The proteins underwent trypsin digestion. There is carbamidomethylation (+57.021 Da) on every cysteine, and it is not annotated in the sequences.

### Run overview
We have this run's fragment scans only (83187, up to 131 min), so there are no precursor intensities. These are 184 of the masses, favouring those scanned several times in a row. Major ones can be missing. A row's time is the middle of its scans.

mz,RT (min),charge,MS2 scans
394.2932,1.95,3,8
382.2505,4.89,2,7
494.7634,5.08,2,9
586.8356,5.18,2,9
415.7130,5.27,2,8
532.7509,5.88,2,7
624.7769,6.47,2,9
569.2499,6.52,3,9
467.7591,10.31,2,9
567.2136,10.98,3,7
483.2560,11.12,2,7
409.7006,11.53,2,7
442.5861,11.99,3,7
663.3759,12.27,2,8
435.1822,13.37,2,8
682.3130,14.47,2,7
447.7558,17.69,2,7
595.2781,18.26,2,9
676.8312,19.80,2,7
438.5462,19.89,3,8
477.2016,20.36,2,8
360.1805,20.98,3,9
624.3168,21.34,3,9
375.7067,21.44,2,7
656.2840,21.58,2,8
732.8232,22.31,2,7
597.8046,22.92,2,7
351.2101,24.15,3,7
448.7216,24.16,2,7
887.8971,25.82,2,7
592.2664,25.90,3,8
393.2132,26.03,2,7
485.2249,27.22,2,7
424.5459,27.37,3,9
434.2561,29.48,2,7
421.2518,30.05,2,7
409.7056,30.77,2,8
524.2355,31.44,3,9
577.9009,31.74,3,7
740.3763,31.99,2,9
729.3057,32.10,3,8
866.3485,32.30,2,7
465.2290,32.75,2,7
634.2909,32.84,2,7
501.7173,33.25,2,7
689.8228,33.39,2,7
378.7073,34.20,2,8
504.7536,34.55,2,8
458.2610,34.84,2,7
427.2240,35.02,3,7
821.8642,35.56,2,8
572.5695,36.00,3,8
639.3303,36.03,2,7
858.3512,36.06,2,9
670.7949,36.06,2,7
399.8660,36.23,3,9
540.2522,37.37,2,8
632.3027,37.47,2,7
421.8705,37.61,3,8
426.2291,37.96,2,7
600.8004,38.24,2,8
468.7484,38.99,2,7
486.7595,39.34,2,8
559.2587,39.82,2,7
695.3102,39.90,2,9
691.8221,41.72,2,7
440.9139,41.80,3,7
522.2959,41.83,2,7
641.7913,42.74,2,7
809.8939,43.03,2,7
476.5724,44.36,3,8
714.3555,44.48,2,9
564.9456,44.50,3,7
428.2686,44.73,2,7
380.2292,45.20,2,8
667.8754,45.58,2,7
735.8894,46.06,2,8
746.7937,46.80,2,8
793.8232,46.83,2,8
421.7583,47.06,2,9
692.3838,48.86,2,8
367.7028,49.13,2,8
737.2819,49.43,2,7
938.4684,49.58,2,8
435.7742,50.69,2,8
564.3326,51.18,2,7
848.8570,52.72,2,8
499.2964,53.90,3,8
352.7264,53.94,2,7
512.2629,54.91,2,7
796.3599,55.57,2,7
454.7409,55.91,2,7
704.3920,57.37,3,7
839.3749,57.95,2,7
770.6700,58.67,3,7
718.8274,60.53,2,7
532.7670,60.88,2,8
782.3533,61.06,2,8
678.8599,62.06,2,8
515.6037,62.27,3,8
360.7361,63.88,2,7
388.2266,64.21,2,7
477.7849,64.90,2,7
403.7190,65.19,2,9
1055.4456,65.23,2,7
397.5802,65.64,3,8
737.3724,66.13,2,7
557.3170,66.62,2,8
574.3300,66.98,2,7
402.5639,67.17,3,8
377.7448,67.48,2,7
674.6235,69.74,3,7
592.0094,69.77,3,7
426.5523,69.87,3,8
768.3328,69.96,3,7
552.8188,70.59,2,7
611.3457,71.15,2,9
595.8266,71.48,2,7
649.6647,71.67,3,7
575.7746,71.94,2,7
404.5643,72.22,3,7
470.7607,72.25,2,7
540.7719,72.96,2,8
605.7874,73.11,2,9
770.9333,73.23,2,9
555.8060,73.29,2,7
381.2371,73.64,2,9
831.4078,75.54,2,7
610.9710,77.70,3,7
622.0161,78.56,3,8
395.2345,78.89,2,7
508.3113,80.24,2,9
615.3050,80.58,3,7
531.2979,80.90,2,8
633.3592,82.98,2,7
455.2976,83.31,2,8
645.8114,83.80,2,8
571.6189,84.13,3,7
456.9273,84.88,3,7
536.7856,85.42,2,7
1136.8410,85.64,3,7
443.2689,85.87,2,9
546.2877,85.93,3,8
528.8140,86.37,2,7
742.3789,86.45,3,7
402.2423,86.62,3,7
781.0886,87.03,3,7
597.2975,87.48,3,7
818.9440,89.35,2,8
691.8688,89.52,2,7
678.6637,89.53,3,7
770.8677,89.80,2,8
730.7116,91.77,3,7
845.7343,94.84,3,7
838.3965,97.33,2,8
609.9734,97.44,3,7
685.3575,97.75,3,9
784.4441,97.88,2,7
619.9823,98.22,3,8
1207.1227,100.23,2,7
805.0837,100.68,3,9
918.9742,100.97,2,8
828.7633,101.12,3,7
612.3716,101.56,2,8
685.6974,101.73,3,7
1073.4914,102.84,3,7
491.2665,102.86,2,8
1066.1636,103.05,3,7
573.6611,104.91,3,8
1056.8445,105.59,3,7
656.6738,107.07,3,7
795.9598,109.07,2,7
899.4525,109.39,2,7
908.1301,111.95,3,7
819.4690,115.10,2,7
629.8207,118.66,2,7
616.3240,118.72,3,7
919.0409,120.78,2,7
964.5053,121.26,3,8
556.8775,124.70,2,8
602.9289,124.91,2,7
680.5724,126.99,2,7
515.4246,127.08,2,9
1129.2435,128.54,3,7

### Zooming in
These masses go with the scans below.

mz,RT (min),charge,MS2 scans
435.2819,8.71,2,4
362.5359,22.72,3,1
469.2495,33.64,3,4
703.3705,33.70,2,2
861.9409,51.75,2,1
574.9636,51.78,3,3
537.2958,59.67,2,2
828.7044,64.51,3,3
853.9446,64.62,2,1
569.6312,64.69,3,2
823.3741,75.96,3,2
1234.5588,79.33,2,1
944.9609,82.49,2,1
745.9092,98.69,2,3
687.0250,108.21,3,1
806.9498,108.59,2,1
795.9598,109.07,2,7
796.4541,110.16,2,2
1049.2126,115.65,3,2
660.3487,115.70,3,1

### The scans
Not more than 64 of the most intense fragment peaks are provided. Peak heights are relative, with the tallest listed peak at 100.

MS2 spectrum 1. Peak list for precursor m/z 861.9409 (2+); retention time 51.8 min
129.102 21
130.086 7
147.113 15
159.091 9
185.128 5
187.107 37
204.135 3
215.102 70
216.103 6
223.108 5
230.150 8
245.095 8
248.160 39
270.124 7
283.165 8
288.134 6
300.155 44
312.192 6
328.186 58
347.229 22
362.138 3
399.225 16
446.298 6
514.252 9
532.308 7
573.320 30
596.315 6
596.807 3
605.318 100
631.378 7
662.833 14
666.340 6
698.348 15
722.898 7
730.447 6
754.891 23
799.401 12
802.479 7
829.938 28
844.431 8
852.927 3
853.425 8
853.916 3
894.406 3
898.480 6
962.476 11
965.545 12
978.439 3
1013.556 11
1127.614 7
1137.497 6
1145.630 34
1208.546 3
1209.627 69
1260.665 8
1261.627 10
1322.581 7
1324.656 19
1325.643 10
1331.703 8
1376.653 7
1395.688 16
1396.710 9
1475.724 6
Putative peptide: DVLADPM[+15.9949]YNNKVVTK
Assignment confidence: 99%
What each peak is:
605.318  y10 2+
215.102  b2
1209.627  y10
328.186  b3
300.155  LAD internal
248.160  y2
187.107  a2
1145.630  y10-CH4SO
573.320  y10-CH4SO 2+
829.938  parent-CH4SO 2+
754.891  y13 2+
347.229  y3
129.102  y1-H2O
1324.656  y11
399.225  b4
1395.688  y12
698.348  y12 2+
147.113  y1
662.833  y11 2+
965.545  y8
514.252  b5
1331.703  y12-CH4SO
245.095  PM[+15.9949] internal
853.425  parent-NH3 2+
230.150  y2-H2O
1260.665  y11-CH4SO
1376.653  b12
802.479  y7
130.086  y1-NH3
722.898  y13-CH4SO 2+
216.103  b2 iso1
596.315  y10-H2O 2+
446.298  y4
1475.724  b13
185.128  LA internal
852.927  parent-H2O 2+
596.807  y10-NH3 2+

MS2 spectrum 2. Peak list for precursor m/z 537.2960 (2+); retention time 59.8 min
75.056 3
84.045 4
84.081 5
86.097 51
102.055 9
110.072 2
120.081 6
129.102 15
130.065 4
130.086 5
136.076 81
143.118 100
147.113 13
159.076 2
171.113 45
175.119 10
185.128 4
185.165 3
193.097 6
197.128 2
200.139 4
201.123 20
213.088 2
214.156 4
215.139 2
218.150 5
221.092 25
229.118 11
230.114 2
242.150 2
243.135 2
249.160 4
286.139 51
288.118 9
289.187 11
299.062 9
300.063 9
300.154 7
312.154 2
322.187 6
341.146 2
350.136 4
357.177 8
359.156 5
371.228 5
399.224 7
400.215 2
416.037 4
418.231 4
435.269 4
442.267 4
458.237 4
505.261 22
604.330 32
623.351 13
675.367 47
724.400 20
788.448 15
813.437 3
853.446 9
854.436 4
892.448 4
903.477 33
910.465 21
Putative peptide: GIDLAVSEAAK
Assignment confidence: 99%
What each peak is:
143.118  a2
286.139  b3
86.097  imm. L/I
675.367  y7
171.113  b2
903.477  y9
604.330  y6
505.261  y5
201.123  y2-NH3
129.102  y1-H2O
788.448  y8
147.113  y1
289.187  y3
229.118  ID internal
102.055  imm. E
288.118  SEA internal
300.154  DLA internal
399.224  b4
371.228  a4
84.081  imm. K-NH3
130.086  y1-NH3
218.150  y2
359.156  SEAA internal
84.045  imm. E-H2O
200.139  y2-H2O
185.128  LA internal
418.231  y4
400.215  y4-H2O

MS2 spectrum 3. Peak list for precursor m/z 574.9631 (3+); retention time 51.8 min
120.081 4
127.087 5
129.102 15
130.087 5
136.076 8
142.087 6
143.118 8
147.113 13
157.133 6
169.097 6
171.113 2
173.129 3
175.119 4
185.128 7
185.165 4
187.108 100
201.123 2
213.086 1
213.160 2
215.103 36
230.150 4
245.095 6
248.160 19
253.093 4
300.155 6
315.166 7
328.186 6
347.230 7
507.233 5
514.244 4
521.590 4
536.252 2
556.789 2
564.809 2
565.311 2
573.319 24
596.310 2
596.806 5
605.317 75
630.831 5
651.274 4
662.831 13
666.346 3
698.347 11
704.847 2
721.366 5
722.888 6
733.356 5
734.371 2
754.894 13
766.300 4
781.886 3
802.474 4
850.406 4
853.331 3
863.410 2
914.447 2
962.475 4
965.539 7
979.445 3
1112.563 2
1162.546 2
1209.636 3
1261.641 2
Same neutral mass as scan 1, in a different charge state and at about the same time. Shared peaks include scan 1's y3, y7, y8, y10, y10 2+, y11 2+, y12 2+ and y13 2+.
Putative peptide: DVLADPM[+15.9949]YNNKVVTK
Assignment confidence: 99%
What each peak is:
187.108  a2
605.317  y10 2+
215.103  b2
573.319  y10-CH4SO 2+
248.160  y2
129.102  y1-H2O
147.113  y1
662.831  y11 2+
754.894  y13 2+
698.347  y12 2+
136.076  imm. Y
965.539  y8
347.230  y3
185.128  LA internal
300.155  LAD internal
328.186  b3
157.133  LA-CO internal
722.888  y13-CH4SO 2+
245.095  PM[+15.9949] internal
630.831  y11-CH4SO 2+
130.087  y1-NH3
596.806  y10-NH3 2+
185.165  VL-CO internal
802.474  y7
230.150  y2-H2O
514.244  b5
666.346  y12-CH4SO 2+
1209.636  y10
173.129  VT-CO internal
556.789  y9 2+
1112.563  y9
201.123  VT internal
596.310  y10-H2O 2+
213.160  VL internal
213.086  DP internal

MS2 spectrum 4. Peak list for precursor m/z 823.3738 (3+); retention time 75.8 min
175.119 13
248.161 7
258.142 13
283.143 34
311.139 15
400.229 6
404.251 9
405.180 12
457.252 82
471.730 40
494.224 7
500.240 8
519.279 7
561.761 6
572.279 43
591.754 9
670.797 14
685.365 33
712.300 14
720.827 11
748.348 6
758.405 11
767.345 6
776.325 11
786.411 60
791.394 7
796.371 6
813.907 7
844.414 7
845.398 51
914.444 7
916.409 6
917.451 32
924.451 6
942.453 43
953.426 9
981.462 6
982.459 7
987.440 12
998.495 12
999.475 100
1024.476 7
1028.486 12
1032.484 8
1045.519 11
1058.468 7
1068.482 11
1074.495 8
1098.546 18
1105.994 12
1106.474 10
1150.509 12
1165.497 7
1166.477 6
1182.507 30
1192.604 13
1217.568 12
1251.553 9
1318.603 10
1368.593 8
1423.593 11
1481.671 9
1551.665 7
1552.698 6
Putative peptide: SGIM[+15.9949]CTIHAYTGDQMTLDGPQR
Assignment confidence: 99%
What each peak is:
457.252  y4
786.411  y7
845.398  y15 2+
572.279  y5
685.365  y6
917.451  y8
1182.507  y21-NH3 2+
712.300  b13 2+
258.142  b3
175.119  y1
987.440  b9
1028.486  y9-NH3
1217.568  y11
1150.509  b10
1105.994  y19 2+
405.180  b4
1045.519  y9
776.325  b14 2+
1423.593  b13
1318.603  y12
1251.553  b11
1481.671  y13
1032.484  y18 2+
494.224  b9 2+
1551.665  b14
400.229  y3
1552.698  y14
916.409  b8

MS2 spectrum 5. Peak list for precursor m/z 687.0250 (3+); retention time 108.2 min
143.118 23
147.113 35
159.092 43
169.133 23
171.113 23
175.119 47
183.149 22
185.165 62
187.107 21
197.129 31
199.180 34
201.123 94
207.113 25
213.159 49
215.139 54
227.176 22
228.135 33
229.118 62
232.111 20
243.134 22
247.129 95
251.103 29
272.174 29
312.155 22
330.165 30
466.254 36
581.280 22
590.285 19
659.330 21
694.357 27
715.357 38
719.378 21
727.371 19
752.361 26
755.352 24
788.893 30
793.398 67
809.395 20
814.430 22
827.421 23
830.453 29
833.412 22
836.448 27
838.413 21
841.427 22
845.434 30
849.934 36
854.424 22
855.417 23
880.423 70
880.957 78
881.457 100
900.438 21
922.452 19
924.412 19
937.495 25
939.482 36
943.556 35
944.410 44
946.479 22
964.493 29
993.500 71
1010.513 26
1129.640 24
Putative peptide: VLAHDTDGALKVYSDLLDI selected as M+1
Assignment confidence: 90%
What each peak is:
247.129  y2
993.500  b10
880.423  b9
793.398  b15 2+
229.118  y2-H2O
185.165  a2
213.159  b2
849.934  b16 2+
752.361  b7
937.495  y8
841.427  b16-NH3 2+
838.413  y7
727.371  b14-NH3 2+

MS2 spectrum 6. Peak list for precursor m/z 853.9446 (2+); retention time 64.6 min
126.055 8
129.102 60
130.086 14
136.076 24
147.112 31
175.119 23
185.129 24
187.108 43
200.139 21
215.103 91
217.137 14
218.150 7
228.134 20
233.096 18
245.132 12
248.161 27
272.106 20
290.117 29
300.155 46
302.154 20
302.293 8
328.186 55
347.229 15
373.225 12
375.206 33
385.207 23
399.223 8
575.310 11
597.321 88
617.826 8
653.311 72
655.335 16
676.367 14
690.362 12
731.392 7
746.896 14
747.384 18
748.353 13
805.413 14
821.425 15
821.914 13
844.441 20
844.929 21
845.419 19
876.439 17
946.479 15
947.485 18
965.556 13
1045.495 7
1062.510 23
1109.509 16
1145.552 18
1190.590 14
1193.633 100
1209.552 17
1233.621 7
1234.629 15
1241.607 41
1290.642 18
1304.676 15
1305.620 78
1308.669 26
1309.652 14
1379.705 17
Relative to scan 1, this peptide measures about 15.99 Da lighter. Recurring here: scan 1's b2, b3, b4, y1, y2 and y3. Moved by the same mass, divided by the ion's charge: scan 1's y10 to 1193.633, y10 2+ to 597.321, y11 to 1308.669, y12 to 1379.705, y13 2+ to 746.896.
Putative peptide: DVLADPMYNNKVVTK
Assignment confidence: 99%
What each peak is:
1193.633  y10
215.103  b2
597.321  y10 2+
129.102  y1-H2O
328.186  b3
300.155  LAD internal
187.108  a2
147.112  y1
248.161  y2
1308.669  y11
136.076  imm. Y
185.129  LA internal
844.929  parent-H2O 2+
1290.642  y11-H2O
1379.705  y12
347.229  y3
746.896  y13 2+
130.086  y1-NH3
399.223  b4

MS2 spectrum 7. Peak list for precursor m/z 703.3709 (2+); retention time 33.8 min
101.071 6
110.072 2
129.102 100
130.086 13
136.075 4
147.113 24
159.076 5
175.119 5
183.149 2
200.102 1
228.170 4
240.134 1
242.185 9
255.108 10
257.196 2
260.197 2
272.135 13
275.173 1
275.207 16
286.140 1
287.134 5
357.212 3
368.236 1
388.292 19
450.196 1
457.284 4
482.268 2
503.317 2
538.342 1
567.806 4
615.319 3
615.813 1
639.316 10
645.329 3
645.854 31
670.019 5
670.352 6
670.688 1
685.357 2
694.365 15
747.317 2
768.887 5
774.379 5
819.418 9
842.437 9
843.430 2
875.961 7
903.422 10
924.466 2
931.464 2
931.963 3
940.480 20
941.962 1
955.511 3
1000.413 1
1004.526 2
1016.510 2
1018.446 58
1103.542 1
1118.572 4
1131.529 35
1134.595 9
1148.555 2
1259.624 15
Putative peptide: DRPIYEEDLKK
Assignment confidence: 99%
What each peak is:
129.102  y1-H2O
1018.446  b8
1131.529  b9
645.854  y10 2+
147.113  y1
388.292  y3
275.207  y2
1259.624  b10
694.365  parent-H2O 2+
272.135  b2
130.086  y1-NH3
903.422  b7
255.108  b2-NH3
1134.595  y9
242.185  LK internal
774.379  b6
136.075  imm. Y
567.806  y9 2+
357.212  DLK internal
645.329  b5
257.196  y2-H2O
747.317  PIYEED internal
924.466  y7
503.317  y4
482.268  b4
1103.542  a9

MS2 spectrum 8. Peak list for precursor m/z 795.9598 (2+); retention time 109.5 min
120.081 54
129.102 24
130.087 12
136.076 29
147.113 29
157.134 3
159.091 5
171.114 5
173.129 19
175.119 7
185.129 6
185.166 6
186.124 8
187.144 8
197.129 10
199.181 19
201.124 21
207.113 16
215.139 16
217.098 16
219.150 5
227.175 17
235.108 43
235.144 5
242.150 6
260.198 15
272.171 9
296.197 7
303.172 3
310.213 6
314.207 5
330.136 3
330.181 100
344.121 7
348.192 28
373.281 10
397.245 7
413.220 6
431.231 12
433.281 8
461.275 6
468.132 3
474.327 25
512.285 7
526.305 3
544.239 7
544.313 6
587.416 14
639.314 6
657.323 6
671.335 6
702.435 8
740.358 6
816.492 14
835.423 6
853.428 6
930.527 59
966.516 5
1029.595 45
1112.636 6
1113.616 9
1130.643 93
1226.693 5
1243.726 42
Putative peptide: FSILTVNNDITLLK
Assignment confidence: 99%
What each peak is:
330.181  b3-H2O
1130.643  y10
930.527  y8
120.081  imm. F
1029.595  y9
235.108  b2
1243.726  y11
147.113  y1
348.192  b3
474.327  y4
129.102  y1-H2O
201.124  SI internal
199.181  IL-CO internal
173.129  SI-CO internal
227.175  IL internal
217.098  b2-H2O
215.139  LT internal
207.113  a2
260.198  y2
587.416  y5
130.087  y1-NH3
197.129  LT-H2O internal
373.281  y3
1113.616  y10-NH3
433.281  a4
702.435  y6
187.144  LT-CO internal
296.197  SIL-H2O internal
344.121  NND internal
461.275  b4
1112.636  y10-H2O
544.313  b5-H2O
1226.693  y11-NH3
314.207  SIL internal

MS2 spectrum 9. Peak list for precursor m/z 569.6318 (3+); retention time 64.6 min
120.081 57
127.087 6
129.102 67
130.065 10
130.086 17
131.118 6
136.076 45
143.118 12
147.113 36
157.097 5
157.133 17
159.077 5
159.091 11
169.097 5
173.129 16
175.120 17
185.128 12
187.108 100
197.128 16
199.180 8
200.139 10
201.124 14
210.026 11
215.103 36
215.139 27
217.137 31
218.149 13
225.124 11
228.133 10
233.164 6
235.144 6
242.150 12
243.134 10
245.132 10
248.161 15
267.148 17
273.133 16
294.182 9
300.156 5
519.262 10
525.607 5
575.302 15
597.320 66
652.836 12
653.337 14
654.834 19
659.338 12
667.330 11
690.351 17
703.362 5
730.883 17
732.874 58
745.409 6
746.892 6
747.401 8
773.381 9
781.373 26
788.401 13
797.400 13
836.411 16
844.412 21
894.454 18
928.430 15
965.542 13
Same neutral mass as scan 6, at another charge and at about the same time. Recurring here: scan 6's b2, y1, y2, y10 2+ and y13 2+.
Putative peptide: DVLADPMYNNKVVTK
Assignment confidence: 99%
What each peak is:
187.108  a2
129.102  y1-H2O
597.320  y10 2+
136.076  imm. Y
215.103  b2
147.113  y1
215.139  y4-NH3 2+
654.834  y11 2+
690.351  y12 2+
130.086  y1-NH3
248.161  y2
965.542  y8
747.401  y13 2+ iso1
746.892  y13 2+
300.156  LAD internal

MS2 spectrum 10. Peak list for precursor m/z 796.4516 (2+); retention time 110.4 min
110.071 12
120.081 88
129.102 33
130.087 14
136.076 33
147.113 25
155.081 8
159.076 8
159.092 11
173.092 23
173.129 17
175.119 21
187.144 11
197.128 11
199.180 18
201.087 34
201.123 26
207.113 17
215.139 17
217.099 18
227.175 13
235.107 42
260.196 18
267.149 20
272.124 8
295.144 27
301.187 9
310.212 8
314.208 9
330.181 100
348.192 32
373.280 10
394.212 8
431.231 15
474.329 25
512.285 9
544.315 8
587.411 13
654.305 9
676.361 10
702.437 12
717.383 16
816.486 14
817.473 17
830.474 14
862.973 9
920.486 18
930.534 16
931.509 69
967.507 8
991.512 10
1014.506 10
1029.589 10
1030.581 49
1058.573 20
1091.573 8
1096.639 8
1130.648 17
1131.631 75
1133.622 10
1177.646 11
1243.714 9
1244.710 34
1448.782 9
Compared with scan 8, this peptide measures about 0.98 Da heavier. Recurring here: scan 8's b2, b3, y1, y2, y3, y4, y5 and y6. Moved by the same mass: that scan's y8 to 931.509, y9 to 1030.581, y10 to 1131.631, y11 to 1244.710.
Putative peptide: FSILTVN[+0.9840]NDITLLK
Assignment confidence: 65%
Other possibilities: FSILTVNN[+0.9840]DITLLK - 35%
What each peak is, assuming the first:
330.181  b3-H2O
120.081  imm. F
1131.631  y10
931.509  y8
1030.581  y9
235.107  b2
1244.710  y11
129.102  y1-H2O
348.192  b3
201.123  SI internal
147.113  y1
474.329  y4
199.180  IL-CO internal
217.099  b2-H2O
260.196  y2
207.113  a2
173.129  SI-CO internal
215.139  LT internal
130.087  y1-NH3
816.486  y7
587.411  y5
227.175  IL internal
702.437  y6
197.128  LT-H2O internal
187.144  LT-CO internal
373.280  y3
314.208  SIL internal
544.315  b5-H2O

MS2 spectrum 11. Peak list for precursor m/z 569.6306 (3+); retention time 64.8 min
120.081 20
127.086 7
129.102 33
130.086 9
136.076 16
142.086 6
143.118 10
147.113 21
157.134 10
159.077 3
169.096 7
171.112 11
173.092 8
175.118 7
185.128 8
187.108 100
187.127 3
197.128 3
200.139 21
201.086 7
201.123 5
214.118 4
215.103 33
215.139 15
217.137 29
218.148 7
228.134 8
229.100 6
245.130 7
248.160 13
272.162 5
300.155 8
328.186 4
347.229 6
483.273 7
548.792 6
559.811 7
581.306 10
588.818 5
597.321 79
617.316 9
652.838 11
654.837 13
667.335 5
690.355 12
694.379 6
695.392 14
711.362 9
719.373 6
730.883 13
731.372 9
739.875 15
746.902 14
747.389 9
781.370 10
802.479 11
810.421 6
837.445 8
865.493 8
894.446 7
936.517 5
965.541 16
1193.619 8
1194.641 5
Same precursor as scan 9 and at about the same time. Shared peaks include that scan's b2, y1, y2, y8, y10 2+, y11 2+, y12 2+ and y13 2+.
Putative peptide: DVLADPMYNNKVVTK
Assignment confidence: 99%
What each peak is:
187.108  a2
597.321  y10 2+
215.103  b2
129.102  y1-H2O
147.113  y1
965.541  y8
136.076  imm. Y
215.139  y4-NH3 2+
746.902  y13 2+
248.160  y2
654.837  y11 2+
690.355  y12 2+
802.479  y7
157.134  LA-CO internal
130.086  y1-NH3
185.128  LA internal
300.155  LAD internal
483.273  y8 2+
548.792  y9 2+
229.100  PM internal
347.229  y3
201.123  VT internal
328.186  b3

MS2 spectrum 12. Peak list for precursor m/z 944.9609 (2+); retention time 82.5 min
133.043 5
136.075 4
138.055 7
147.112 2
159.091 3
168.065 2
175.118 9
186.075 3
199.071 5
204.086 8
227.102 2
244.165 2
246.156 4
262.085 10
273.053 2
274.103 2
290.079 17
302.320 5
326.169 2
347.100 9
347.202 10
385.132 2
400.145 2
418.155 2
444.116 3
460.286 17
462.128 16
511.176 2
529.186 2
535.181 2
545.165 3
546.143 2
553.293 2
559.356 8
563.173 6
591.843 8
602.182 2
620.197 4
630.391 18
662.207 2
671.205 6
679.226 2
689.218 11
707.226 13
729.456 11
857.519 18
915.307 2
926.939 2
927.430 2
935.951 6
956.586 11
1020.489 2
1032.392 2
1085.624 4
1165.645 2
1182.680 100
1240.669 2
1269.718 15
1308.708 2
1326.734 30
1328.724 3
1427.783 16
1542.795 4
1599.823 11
Putative peptide: CEGDTGSPEVQVAVLTAR
Assignment confidence: 99%
What each peak is:
1182.680  y11
1326.734  y13
630.391  y6
857.519  y8
460.286  y4
290.079  b2
1427.783  y14
462.128  b4
1269.718  y12
707.226  b7
956.586  y9
1599.823  y16
729.456  y7
689.218  b7-H2O
347.202  y3
262.085  a2
347.100  b3
175.118  y1
559.356  y5
591.843  y11 2+
563.173  b5
935.951  parent-H2O 2+
133.043  a1
1085.624  y10
620.197  b6
246.156  y2
1542.795  y15
545.165  b5-H2O
444.116  b4-H2O
326.169  PEV internal
553.293  PEVQV internal
535.181  a5
1308.708  y13-H2O
1032.392  b10
274.103  GDT internal
1165.645  y11-NH3
227.102  PE internal
602.182  b6-H2O
915.307  b9-H2O

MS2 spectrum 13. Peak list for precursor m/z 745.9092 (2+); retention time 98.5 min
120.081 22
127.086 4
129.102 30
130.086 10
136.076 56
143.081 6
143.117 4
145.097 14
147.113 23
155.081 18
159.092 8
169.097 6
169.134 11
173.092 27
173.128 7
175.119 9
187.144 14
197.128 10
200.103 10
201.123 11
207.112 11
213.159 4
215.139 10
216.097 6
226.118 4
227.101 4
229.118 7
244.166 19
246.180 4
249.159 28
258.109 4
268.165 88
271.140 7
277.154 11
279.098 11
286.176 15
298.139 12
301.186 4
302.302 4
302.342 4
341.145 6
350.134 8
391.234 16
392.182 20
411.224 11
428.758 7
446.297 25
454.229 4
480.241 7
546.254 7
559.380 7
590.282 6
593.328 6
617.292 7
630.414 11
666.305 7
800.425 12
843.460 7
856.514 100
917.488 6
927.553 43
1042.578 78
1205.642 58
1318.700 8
Putative peptide: ATLYDAPEAISLVK
Assignment confidence: 99%
What each peak is:
856.514  y8
268.165  b3-H2O
1042.578  y10
1205.642  y11
136.076  imm. Y
927.553  y9
129.102  y1-H2O
249.159  LY-CO internal
173.092  b2
446.297  y4
147.113  y1
392.182  LYD internal
155.081  b2-H2O
286.176  b3
145.097  a2
187.144  TL-CO internal
298.139  APE internal
277.154  LY internal
411.224  PEAI internal
630.414  y6
279.098  YD internal
201.123  IS internal
197.128  TL-H2O internal
130.086  y1-NH3
215.139  TL internal
350.134  YDA internal
173.128  IS-CO internal
428.758  y8 2+
546.254  b5-H2O
617.292  b6-H2O
559.380  y5
169.097  AP internal
213.159  LV internal
246.180  y2
227.101  PE internal

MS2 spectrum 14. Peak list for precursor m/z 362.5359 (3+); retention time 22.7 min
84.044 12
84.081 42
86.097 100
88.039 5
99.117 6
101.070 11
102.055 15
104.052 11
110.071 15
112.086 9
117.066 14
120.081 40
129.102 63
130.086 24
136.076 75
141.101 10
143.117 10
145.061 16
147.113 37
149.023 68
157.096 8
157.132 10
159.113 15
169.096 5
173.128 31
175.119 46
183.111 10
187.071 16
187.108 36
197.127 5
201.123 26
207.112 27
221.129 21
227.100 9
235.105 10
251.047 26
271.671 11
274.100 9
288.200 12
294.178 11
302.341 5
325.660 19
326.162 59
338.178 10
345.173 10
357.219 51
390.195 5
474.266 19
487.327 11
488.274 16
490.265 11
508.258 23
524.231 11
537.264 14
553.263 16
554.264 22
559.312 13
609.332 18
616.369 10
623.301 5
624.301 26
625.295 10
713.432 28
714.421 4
Putative peptide: SGEPVEKIAR
Assignment confidence: 40%
Other possibilities: something unlisted - 60%
What each peak is:
86.097  imm. L/I
175.119  y1
84.081  imm. K-NH3
145.061  b2
102.055  imm. E
117.066  a2
84.044  imm. E-H2O
487.327  y4
616.369  y5
274.100  b3
112.086  imm. R-NH3

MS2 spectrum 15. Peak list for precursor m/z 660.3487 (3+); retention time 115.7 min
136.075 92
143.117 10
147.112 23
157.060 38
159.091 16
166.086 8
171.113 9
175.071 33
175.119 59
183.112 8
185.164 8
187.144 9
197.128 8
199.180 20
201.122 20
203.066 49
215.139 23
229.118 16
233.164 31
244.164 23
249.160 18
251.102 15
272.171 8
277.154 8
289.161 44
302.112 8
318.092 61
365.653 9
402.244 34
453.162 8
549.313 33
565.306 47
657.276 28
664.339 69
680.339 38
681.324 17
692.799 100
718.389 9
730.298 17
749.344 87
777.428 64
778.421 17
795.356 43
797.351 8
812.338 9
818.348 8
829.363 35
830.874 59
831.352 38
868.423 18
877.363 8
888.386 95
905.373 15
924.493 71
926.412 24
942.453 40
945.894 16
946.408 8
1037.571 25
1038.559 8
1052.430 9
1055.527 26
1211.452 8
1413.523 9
Putative peptide: DEKNQDVLLFIDNIFR
Assignment confidence: 99%
What each peak is:
924.493  y7
664.339  y5
777.428  y6
175.119  y1
942.453  b8
829.363  b7
549.313  y4
1055.527  b9
1037.571  y8
730.298  b6
812.338  b7-NH3
365.653  b6 2+

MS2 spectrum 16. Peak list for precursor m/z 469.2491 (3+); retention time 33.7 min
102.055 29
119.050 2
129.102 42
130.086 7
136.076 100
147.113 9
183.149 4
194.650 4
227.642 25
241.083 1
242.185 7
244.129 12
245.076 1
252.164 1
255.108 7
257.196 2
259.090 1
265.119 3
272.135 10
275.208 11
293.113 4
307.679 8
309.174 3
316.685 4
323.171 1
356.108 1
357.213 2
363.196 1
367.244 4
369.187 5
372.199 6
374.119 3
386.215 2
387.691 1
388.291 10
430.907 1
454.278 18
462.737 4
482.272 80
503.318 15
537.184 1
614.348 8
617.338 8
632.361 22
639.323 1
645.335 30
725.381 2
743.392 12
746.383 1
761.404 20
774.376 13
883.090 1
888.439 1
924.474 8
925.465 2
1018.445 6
Same neutral mass as scan 7, in a different charge state and at about the same time. The peaks in common include that scan's b5, b6, b8, y1, y2, y3, y4 and y7.
Putative peptide: DRPIYEEDLKK
Assignment confidence: 99%
What each peak is:
136.076  imm. Y
482.272  b4
129.102  y1-H2O
645.335  b5
102.055  imm. E
632.361  y5
761.404  y6
454.278  a4
503.318  y4
774.376  b6
743.392  y6-H2O
275.208  y2
388.291  y3
272.135  b2
147.113  y1
617.338  a5
924.474  y7
614.348  y5-H2O
307.679  y5-H2O 2+
130.086  y1-NH3
242.185  LK internal
255.108  b2-NH3
1018.445  b8
372.199  y6-H2O 2+
369.187  b3
316.685  y5 2+
293.113  YE internal
462.737  y7 2+
194.650  y3 2+
367.244  RPI internal
265.119  YE-CO internal
374.119  EED internal
257.196  y2-H2O
357.213  DLK internal
323.171  b5 2+
387.691  b6 2+
746.383  a6
252.164  y4 2+
241.083  EE-H2O internal
356.108  EED-H2O internal
259.090  EE internal
245.076  ED internal
430.907  y10 3+
537.184  YEED internal

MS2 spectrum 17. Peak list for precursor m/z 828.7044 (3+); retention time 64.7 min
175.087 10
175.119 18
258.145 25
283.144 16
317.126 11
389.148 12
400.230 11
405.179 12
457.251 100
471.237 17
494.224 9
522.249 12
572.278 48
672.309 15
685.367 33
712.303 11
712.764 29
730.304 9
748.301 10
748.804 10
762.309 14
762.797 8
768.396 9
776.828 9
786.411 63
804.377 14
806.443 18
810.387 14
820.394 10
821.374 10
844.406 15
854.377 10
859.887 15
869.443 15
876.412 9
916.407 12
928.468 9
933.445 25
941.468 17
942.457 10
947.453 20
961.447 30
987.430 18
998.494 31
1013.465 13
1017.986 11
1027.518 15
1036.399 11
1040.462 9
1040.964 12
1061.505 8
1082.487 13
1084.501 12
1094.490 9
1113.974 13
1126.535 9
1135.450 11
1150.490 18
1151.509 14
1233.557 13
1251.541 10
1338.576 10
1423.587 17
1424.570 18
Compared with scan 4, the neutral mass is about 15.99 Da heavier. The peaks in common include that scan's b13, b13 2+, y1, y3, y4, y5, y6 and y7. Moved by the same mass, divided by the ion's charge: that scan's y8 to 933.445, y9 to 1061.505, y11 to 1233.557, y18 2+ to 1040.462, y19 2+ to 1113.974.
Putative peptide: SGIM[+15.9949]CTIHAYTGDQM[+15.9949]TLDGPQR
Assignment confidence: 99%
What each peak is:
457.251  y4
786.411  y7
572.278  y5
685.367  y6
933.445  y8
258.145  b3
175.119  y1
987.430  b9
1150.490  b10
1423.587  b13
869.443  y8-CH4SO
1113.974  y19 2+
1233.557  y11
1040.964  y18 2+ iso1
916.407  b8
522.249  y9-H2O 2+
405.179  b4
400.230  y3
712.303  b13 2+
1251.541  b11
768.396  y7-H2O
494.224  b9 2+
1040.462  y18 2+
1061.505  y9

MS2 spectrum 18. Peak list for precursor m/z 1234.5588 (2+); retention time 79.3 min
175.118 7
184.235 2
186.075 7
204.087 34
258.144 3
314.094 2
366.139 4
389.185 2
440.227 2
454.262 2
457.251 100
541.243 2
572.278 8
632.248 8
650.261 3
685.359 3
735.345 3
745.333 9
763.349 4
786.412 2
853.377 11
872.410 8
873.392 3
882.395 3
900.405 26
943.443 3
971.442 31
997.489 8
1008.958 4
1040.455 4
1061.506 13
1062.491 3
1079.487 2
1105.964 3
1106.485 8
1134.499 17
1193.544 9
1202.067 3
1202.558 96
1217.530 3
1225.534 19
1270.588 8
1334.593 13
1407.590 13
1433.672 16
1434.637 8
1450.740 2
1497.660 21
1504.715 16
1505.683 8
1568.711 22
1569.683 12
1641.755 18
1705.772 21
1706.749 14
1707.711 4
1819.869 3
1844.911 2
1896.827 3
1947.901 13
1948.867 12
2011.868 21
The same neutral mass as scan 4, in a different charge state, but 4 min later. A modification may sit on another residue here, which would move the fragments between the two sites. Shared peaks include that scan's b3, y1, y4, y5, y6 and y7.
Putative peptide: SGIMCTIHAYTGDQM[+15.9949]TLDGPQR
Assignment confidence: 99%
What each peak is:
457.251  y4
1202.558  parent-CH4SO 2+
971.442  b9
900.405  b8
1568.711  y14
1497.660  y13
2011.868  b18
1705.772  y15
1225.534  parent-H2O 2+
1641.755  y15-CH4SO
1134.499  b10
1433.672  y13-CH4SO
1407.590  b13
1334.593  y12
1061.506  y9
853.377  y15 2+
745.333  b7-H2O
632.248  b6-H2O
872.410  a8
572.278  y5
175.118  y1
763.349  b7
1040.455  y18 2+
258.144  b3
685.359  y6
1896.827  b17
882.395  b8-H2O
650.261  b6
943.443  a9
1217.530  b11-H2O
1105.964  y19 2+
389.185  b4
786.412  y7
440.227  y4-NH3

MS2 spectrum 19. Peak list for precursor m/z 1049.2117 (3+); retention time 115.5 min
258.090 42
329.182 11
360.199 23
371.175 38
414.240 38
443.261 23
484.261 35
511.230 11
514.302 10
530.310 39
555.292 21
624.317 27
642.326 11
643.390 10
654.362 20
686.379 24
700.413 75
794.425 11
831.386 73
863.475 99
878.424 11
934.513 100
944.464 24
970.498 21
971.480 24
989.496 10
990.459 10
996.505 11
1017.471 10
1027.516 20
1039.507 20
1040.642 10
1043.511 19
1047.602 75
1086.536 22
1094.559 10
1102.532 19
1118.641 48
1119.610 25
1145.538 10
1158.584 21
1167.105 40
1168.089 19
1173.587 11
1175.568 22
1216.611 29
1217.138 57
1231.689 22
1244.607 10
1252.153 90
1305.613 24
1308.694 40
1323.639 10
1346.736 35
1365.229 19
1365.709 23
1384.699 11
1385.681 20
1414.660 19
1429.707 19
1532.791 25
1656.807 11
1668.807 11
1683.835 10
Putative peptide: GTPCLIAVEQDATGKAWDLALAYGLGIGGAR selected as M+1
Assignment confidence: 90%
What each peak is:
934.513  y10
863.475  y9
1252.153  y25 2+
700.413  y8
1047.602  y11
1118.641  y12
258.090  PC internal
1167.105  y23 2+
1308.694  y26 2+
530.310  y6
371.175  PCL internal
1346.736  y14
484.261  PCLI internal
1216.611  y24 2+
624.317  b6-H2O
360.199  y4
1158.584  y23-NH3 2+
654.362  PCLIAV internal
1365.229  y27 2+
511.230  b5-H2O
642.326  b6
794.425  b8-H2O
1384.699  b27-NH3 2+
643.390  y7

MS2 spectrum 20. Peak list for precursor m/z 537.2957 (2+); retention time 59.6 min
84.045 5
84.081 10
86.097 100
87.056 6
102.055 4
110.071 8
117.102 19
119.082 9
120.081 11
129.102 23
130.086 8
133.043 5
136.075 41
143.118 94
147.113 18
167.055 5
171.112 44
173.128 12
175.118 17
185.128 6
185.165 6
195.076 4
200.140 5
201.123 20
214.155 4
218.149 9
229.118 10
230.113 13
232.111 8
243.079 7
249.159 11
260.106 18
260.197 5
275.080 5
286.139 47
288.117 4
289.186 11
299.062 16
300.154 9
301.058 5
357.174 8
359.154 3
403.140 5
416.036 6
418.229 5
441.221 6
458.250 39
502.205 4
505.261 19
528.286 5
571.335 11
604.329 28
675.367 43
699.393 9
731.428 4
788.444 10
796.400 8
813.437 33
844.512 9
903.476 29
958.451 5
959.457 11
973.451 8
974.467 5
Same precursor as scan 2 and at about the same time. The peaks in common include scan 2's y2, y3, y4, y5, y6, y7, y8 and y9.
Putative peptide: GIDLAVSEAAK
Assignment confidence: 99%
What each peak is:
86.097  imm. L/I
143.118  a2
286.139  b3
171.112  b2
675.367  y7
903.476  y9
604.329  y6
129.102  y1-H2O
201.123  y2-NH3
505.261  y5
147.113  y1
289.186  y3
229.118  ID internal
788.444  y8
84.081  imm. K-NH3
218.149  y2
300.154  DLA internal
130.086  y1-NH3
185.128  LA internal
200.140  y2-H2O
418.229  y4
84.045  imm. E-H2O
528.286  parent-H2O 2+
288.117  SEA internal
102.055  imm. E
359.154  SEAA internal

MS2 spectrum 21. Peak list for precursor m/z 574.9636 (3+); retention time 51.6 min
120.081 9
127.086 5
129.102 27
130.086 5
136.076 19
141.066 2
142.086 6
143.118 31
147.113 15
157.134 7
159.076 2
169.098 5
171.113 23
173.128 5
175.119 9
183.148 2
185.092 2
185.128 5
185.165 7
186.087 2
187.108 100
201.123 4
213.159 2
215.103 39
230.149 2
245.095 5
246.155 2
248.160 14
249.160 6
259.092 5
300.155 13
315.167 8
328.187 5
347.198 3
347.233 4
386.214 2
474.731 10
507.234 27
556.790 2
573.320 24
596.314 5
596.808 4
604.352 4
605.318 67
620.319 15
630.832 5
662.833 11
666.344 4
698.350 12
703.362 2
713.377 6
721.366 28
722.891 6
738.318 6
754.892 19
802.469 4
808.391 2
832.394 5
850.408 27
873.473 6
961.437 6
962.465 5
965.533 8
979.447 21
The same precursor as scan 3 and at about the same time. Recurring here: that scan's y2, y3, y8, y9 2+, y10 2+, y11 2+, y12 2+ and y13 2+.
Putative peptide: DVLADPM[+15.9949]YNNKVVTK
Assignment confidence: 99%
What each peak is:
187.108  a2
605.318  y10 2+
215.103  b2
129.102  y1-H2O
573.320  y10-CH4SO 2+
754.892  y13 2+
136.076  imm. Y
147.113  y1
248.160  y2
300.155  LAD internal
698.350  y12 2+
662.833  y11 2+
965.533  y8
185.165  VL-CO internal
157.134  LA-CO internal
722.891  y13-CH4SO 2+
245.095  PM[+15.9949] internal
185.128  LA internal
173.128  VT-CO internal
130.086  y1-NH3
630.832  y11-CH4SO 2+
328.187  b3
596.314  y10-H2O 2+
596.808  y10-NH3 2+
201.123  VT internal
347.233  y3
213.159  VL internal
230.149  y2-H2O
556.790  y9 2+

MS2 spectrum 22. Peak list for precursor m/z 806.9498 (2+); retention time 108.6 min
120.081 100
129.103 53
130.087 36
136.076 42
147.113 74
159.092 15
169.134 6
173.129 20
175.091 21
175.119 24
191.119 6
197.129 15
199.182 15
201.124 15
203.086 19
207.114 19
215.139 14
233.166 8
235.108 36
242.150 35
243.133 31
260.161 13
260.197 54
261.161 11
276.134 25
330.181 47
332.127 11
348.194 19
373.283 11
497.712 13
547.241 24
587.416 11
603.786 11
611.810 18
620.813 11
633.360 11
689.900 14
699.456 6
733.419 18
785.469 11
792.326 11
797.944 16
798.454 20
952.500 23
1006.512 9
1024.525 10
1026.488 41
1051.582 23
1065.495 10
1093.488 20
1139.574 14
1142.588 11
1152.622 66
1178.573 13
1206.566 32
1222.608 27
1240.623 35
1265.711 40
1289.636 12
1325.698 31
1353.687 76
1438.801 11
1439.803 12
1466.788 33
Against scan 8, the neutral mass is about 21.98 Da heavier. Recurring here: scan 8's b2, b3, y1, y2, y3 and y5. Shifted by that mass: scan 8's y8 to 952.500, y9 to 1051.582, y10 to 1152.622, y11 to 1265.711.
Putative peptide: FSILTVNNDITLLK and a sodium ion in place of a proton (+21.982 Da), position not fixed by the fragments
Assignment confidence: 90%
What each peak is:
120.081  imm. F
1353.687  b12
147.113  y1
1152.622  y10
260.197  y2
129.103  y1-H2O
330.181  b3-H2O
1026.488  b9
1265.711  y11
130.087  y1-NH3
235.108  b2
1240.623  b11
1466.788  b13
1222.608  b11-H2O
1051.582  y9
952.500  y8
173.129  SI-CO internal
348.194  b3
207.114  a2
733.419  y13 2+
797.944  parent-H2O 2+
201.124  SI internal
197.129  LT-H2O internal
689.900  y12 2+
215.139  LT internal
1139.574  b10
1439.803  a13 iso1
1438.801  a13
633.360  y11 2+
373.283  y3
587.416  y5

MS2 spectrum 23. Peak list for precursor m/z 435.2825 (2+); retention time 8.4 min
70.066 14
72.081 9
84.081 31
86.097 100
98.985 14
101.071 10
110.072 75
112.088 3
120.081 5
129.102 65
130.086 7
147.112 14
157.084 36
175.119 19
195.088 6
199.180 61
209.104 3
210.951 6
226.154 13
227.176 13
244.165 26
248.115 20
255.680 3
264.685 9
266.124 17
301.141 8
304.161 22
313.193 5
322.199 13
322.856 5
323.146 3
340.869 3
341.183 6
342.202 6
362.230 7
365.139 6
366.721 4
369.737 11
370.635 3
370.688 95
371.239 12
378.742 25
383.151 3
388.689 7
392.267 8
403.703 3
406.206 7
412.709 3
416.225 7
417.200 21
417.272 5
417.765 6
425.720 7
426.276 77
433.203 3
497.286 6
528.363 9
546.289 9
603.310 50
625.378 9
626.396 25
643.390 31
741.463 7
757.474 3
Putative peptide: LLDRKPK
Assignment confidence: 95%
What each peak is:
86.097  imm. L/I
426.276  parent-H2O 2+
129.102  y1-H2O
199.180  a2
84.081  imm. K-NH3
643.390  y5
244.165  y2
626.396  b5
378.742  y6 2+
70.066  imm. P
147.112  y1
227.176  b2
322.199  y5 2+
226.154  y2-H2O
369.737  y6-H2O 2+
528.363  y4
264.685  y4 2+
625.378  y5-H2O
362.230  b6 2+
130.086  y1-NH3
342.202  b3
497.286  DRKP internal
313.193  y5-H2O 2+
112.088  imm. R-NH3

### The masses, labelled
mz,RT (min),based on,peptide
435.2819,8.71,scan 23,LLDRKPK
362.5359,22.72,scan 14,SGEPVEKIAR (only a guess)
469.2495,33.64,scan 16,DRPIYEEDLKK
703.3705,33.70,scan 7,DRPIYEEDLKK
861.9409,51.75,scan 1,DVLADPM[+15.9949]YNNKVVTK
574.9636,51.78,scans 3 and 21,DVLADPM[+15.9949]YNNKVVTK
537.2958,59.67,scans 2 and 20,GIDLAVSEAAK
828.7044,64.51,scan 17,SGIM[+15.9949]CTIHAYTGDQM[+15.9949]TLDGPQR
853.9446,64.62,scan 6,DVLADPMYNNKVVTK
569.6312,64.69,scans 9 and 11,DVLADPMYNNKVVTK
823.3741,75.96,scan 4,SGIM[+15.9949]CTIHAYTGDQMTLDGPQR
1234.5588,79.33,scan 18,SGIMCTIHAYTGDQM[+15.9949]TLDGPQR
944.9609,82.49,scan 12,CEGDTGSPEVQVAVLTAR
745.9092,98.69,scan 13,ATLYDAPEAISLVK
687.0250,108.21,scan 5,VLAHDTDGALKVYSDLLDI selected as M+1
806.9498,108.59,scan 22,"FSILTVNNDITLLK, carrying a sodium ion in place of a proton (+21.982 Da) at an undetermined site"
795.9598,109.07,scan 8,FSILTVNNDITLLK
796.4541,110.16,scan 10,FSILTVN[+0.9840]NDITLLK (site uncertain)
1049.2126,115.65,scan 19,GTPCLIAVEQDATGKAWDLALAYGLGIGGAR selected as M+1
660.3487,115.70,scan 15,DEKNQDVLLFIDNIFR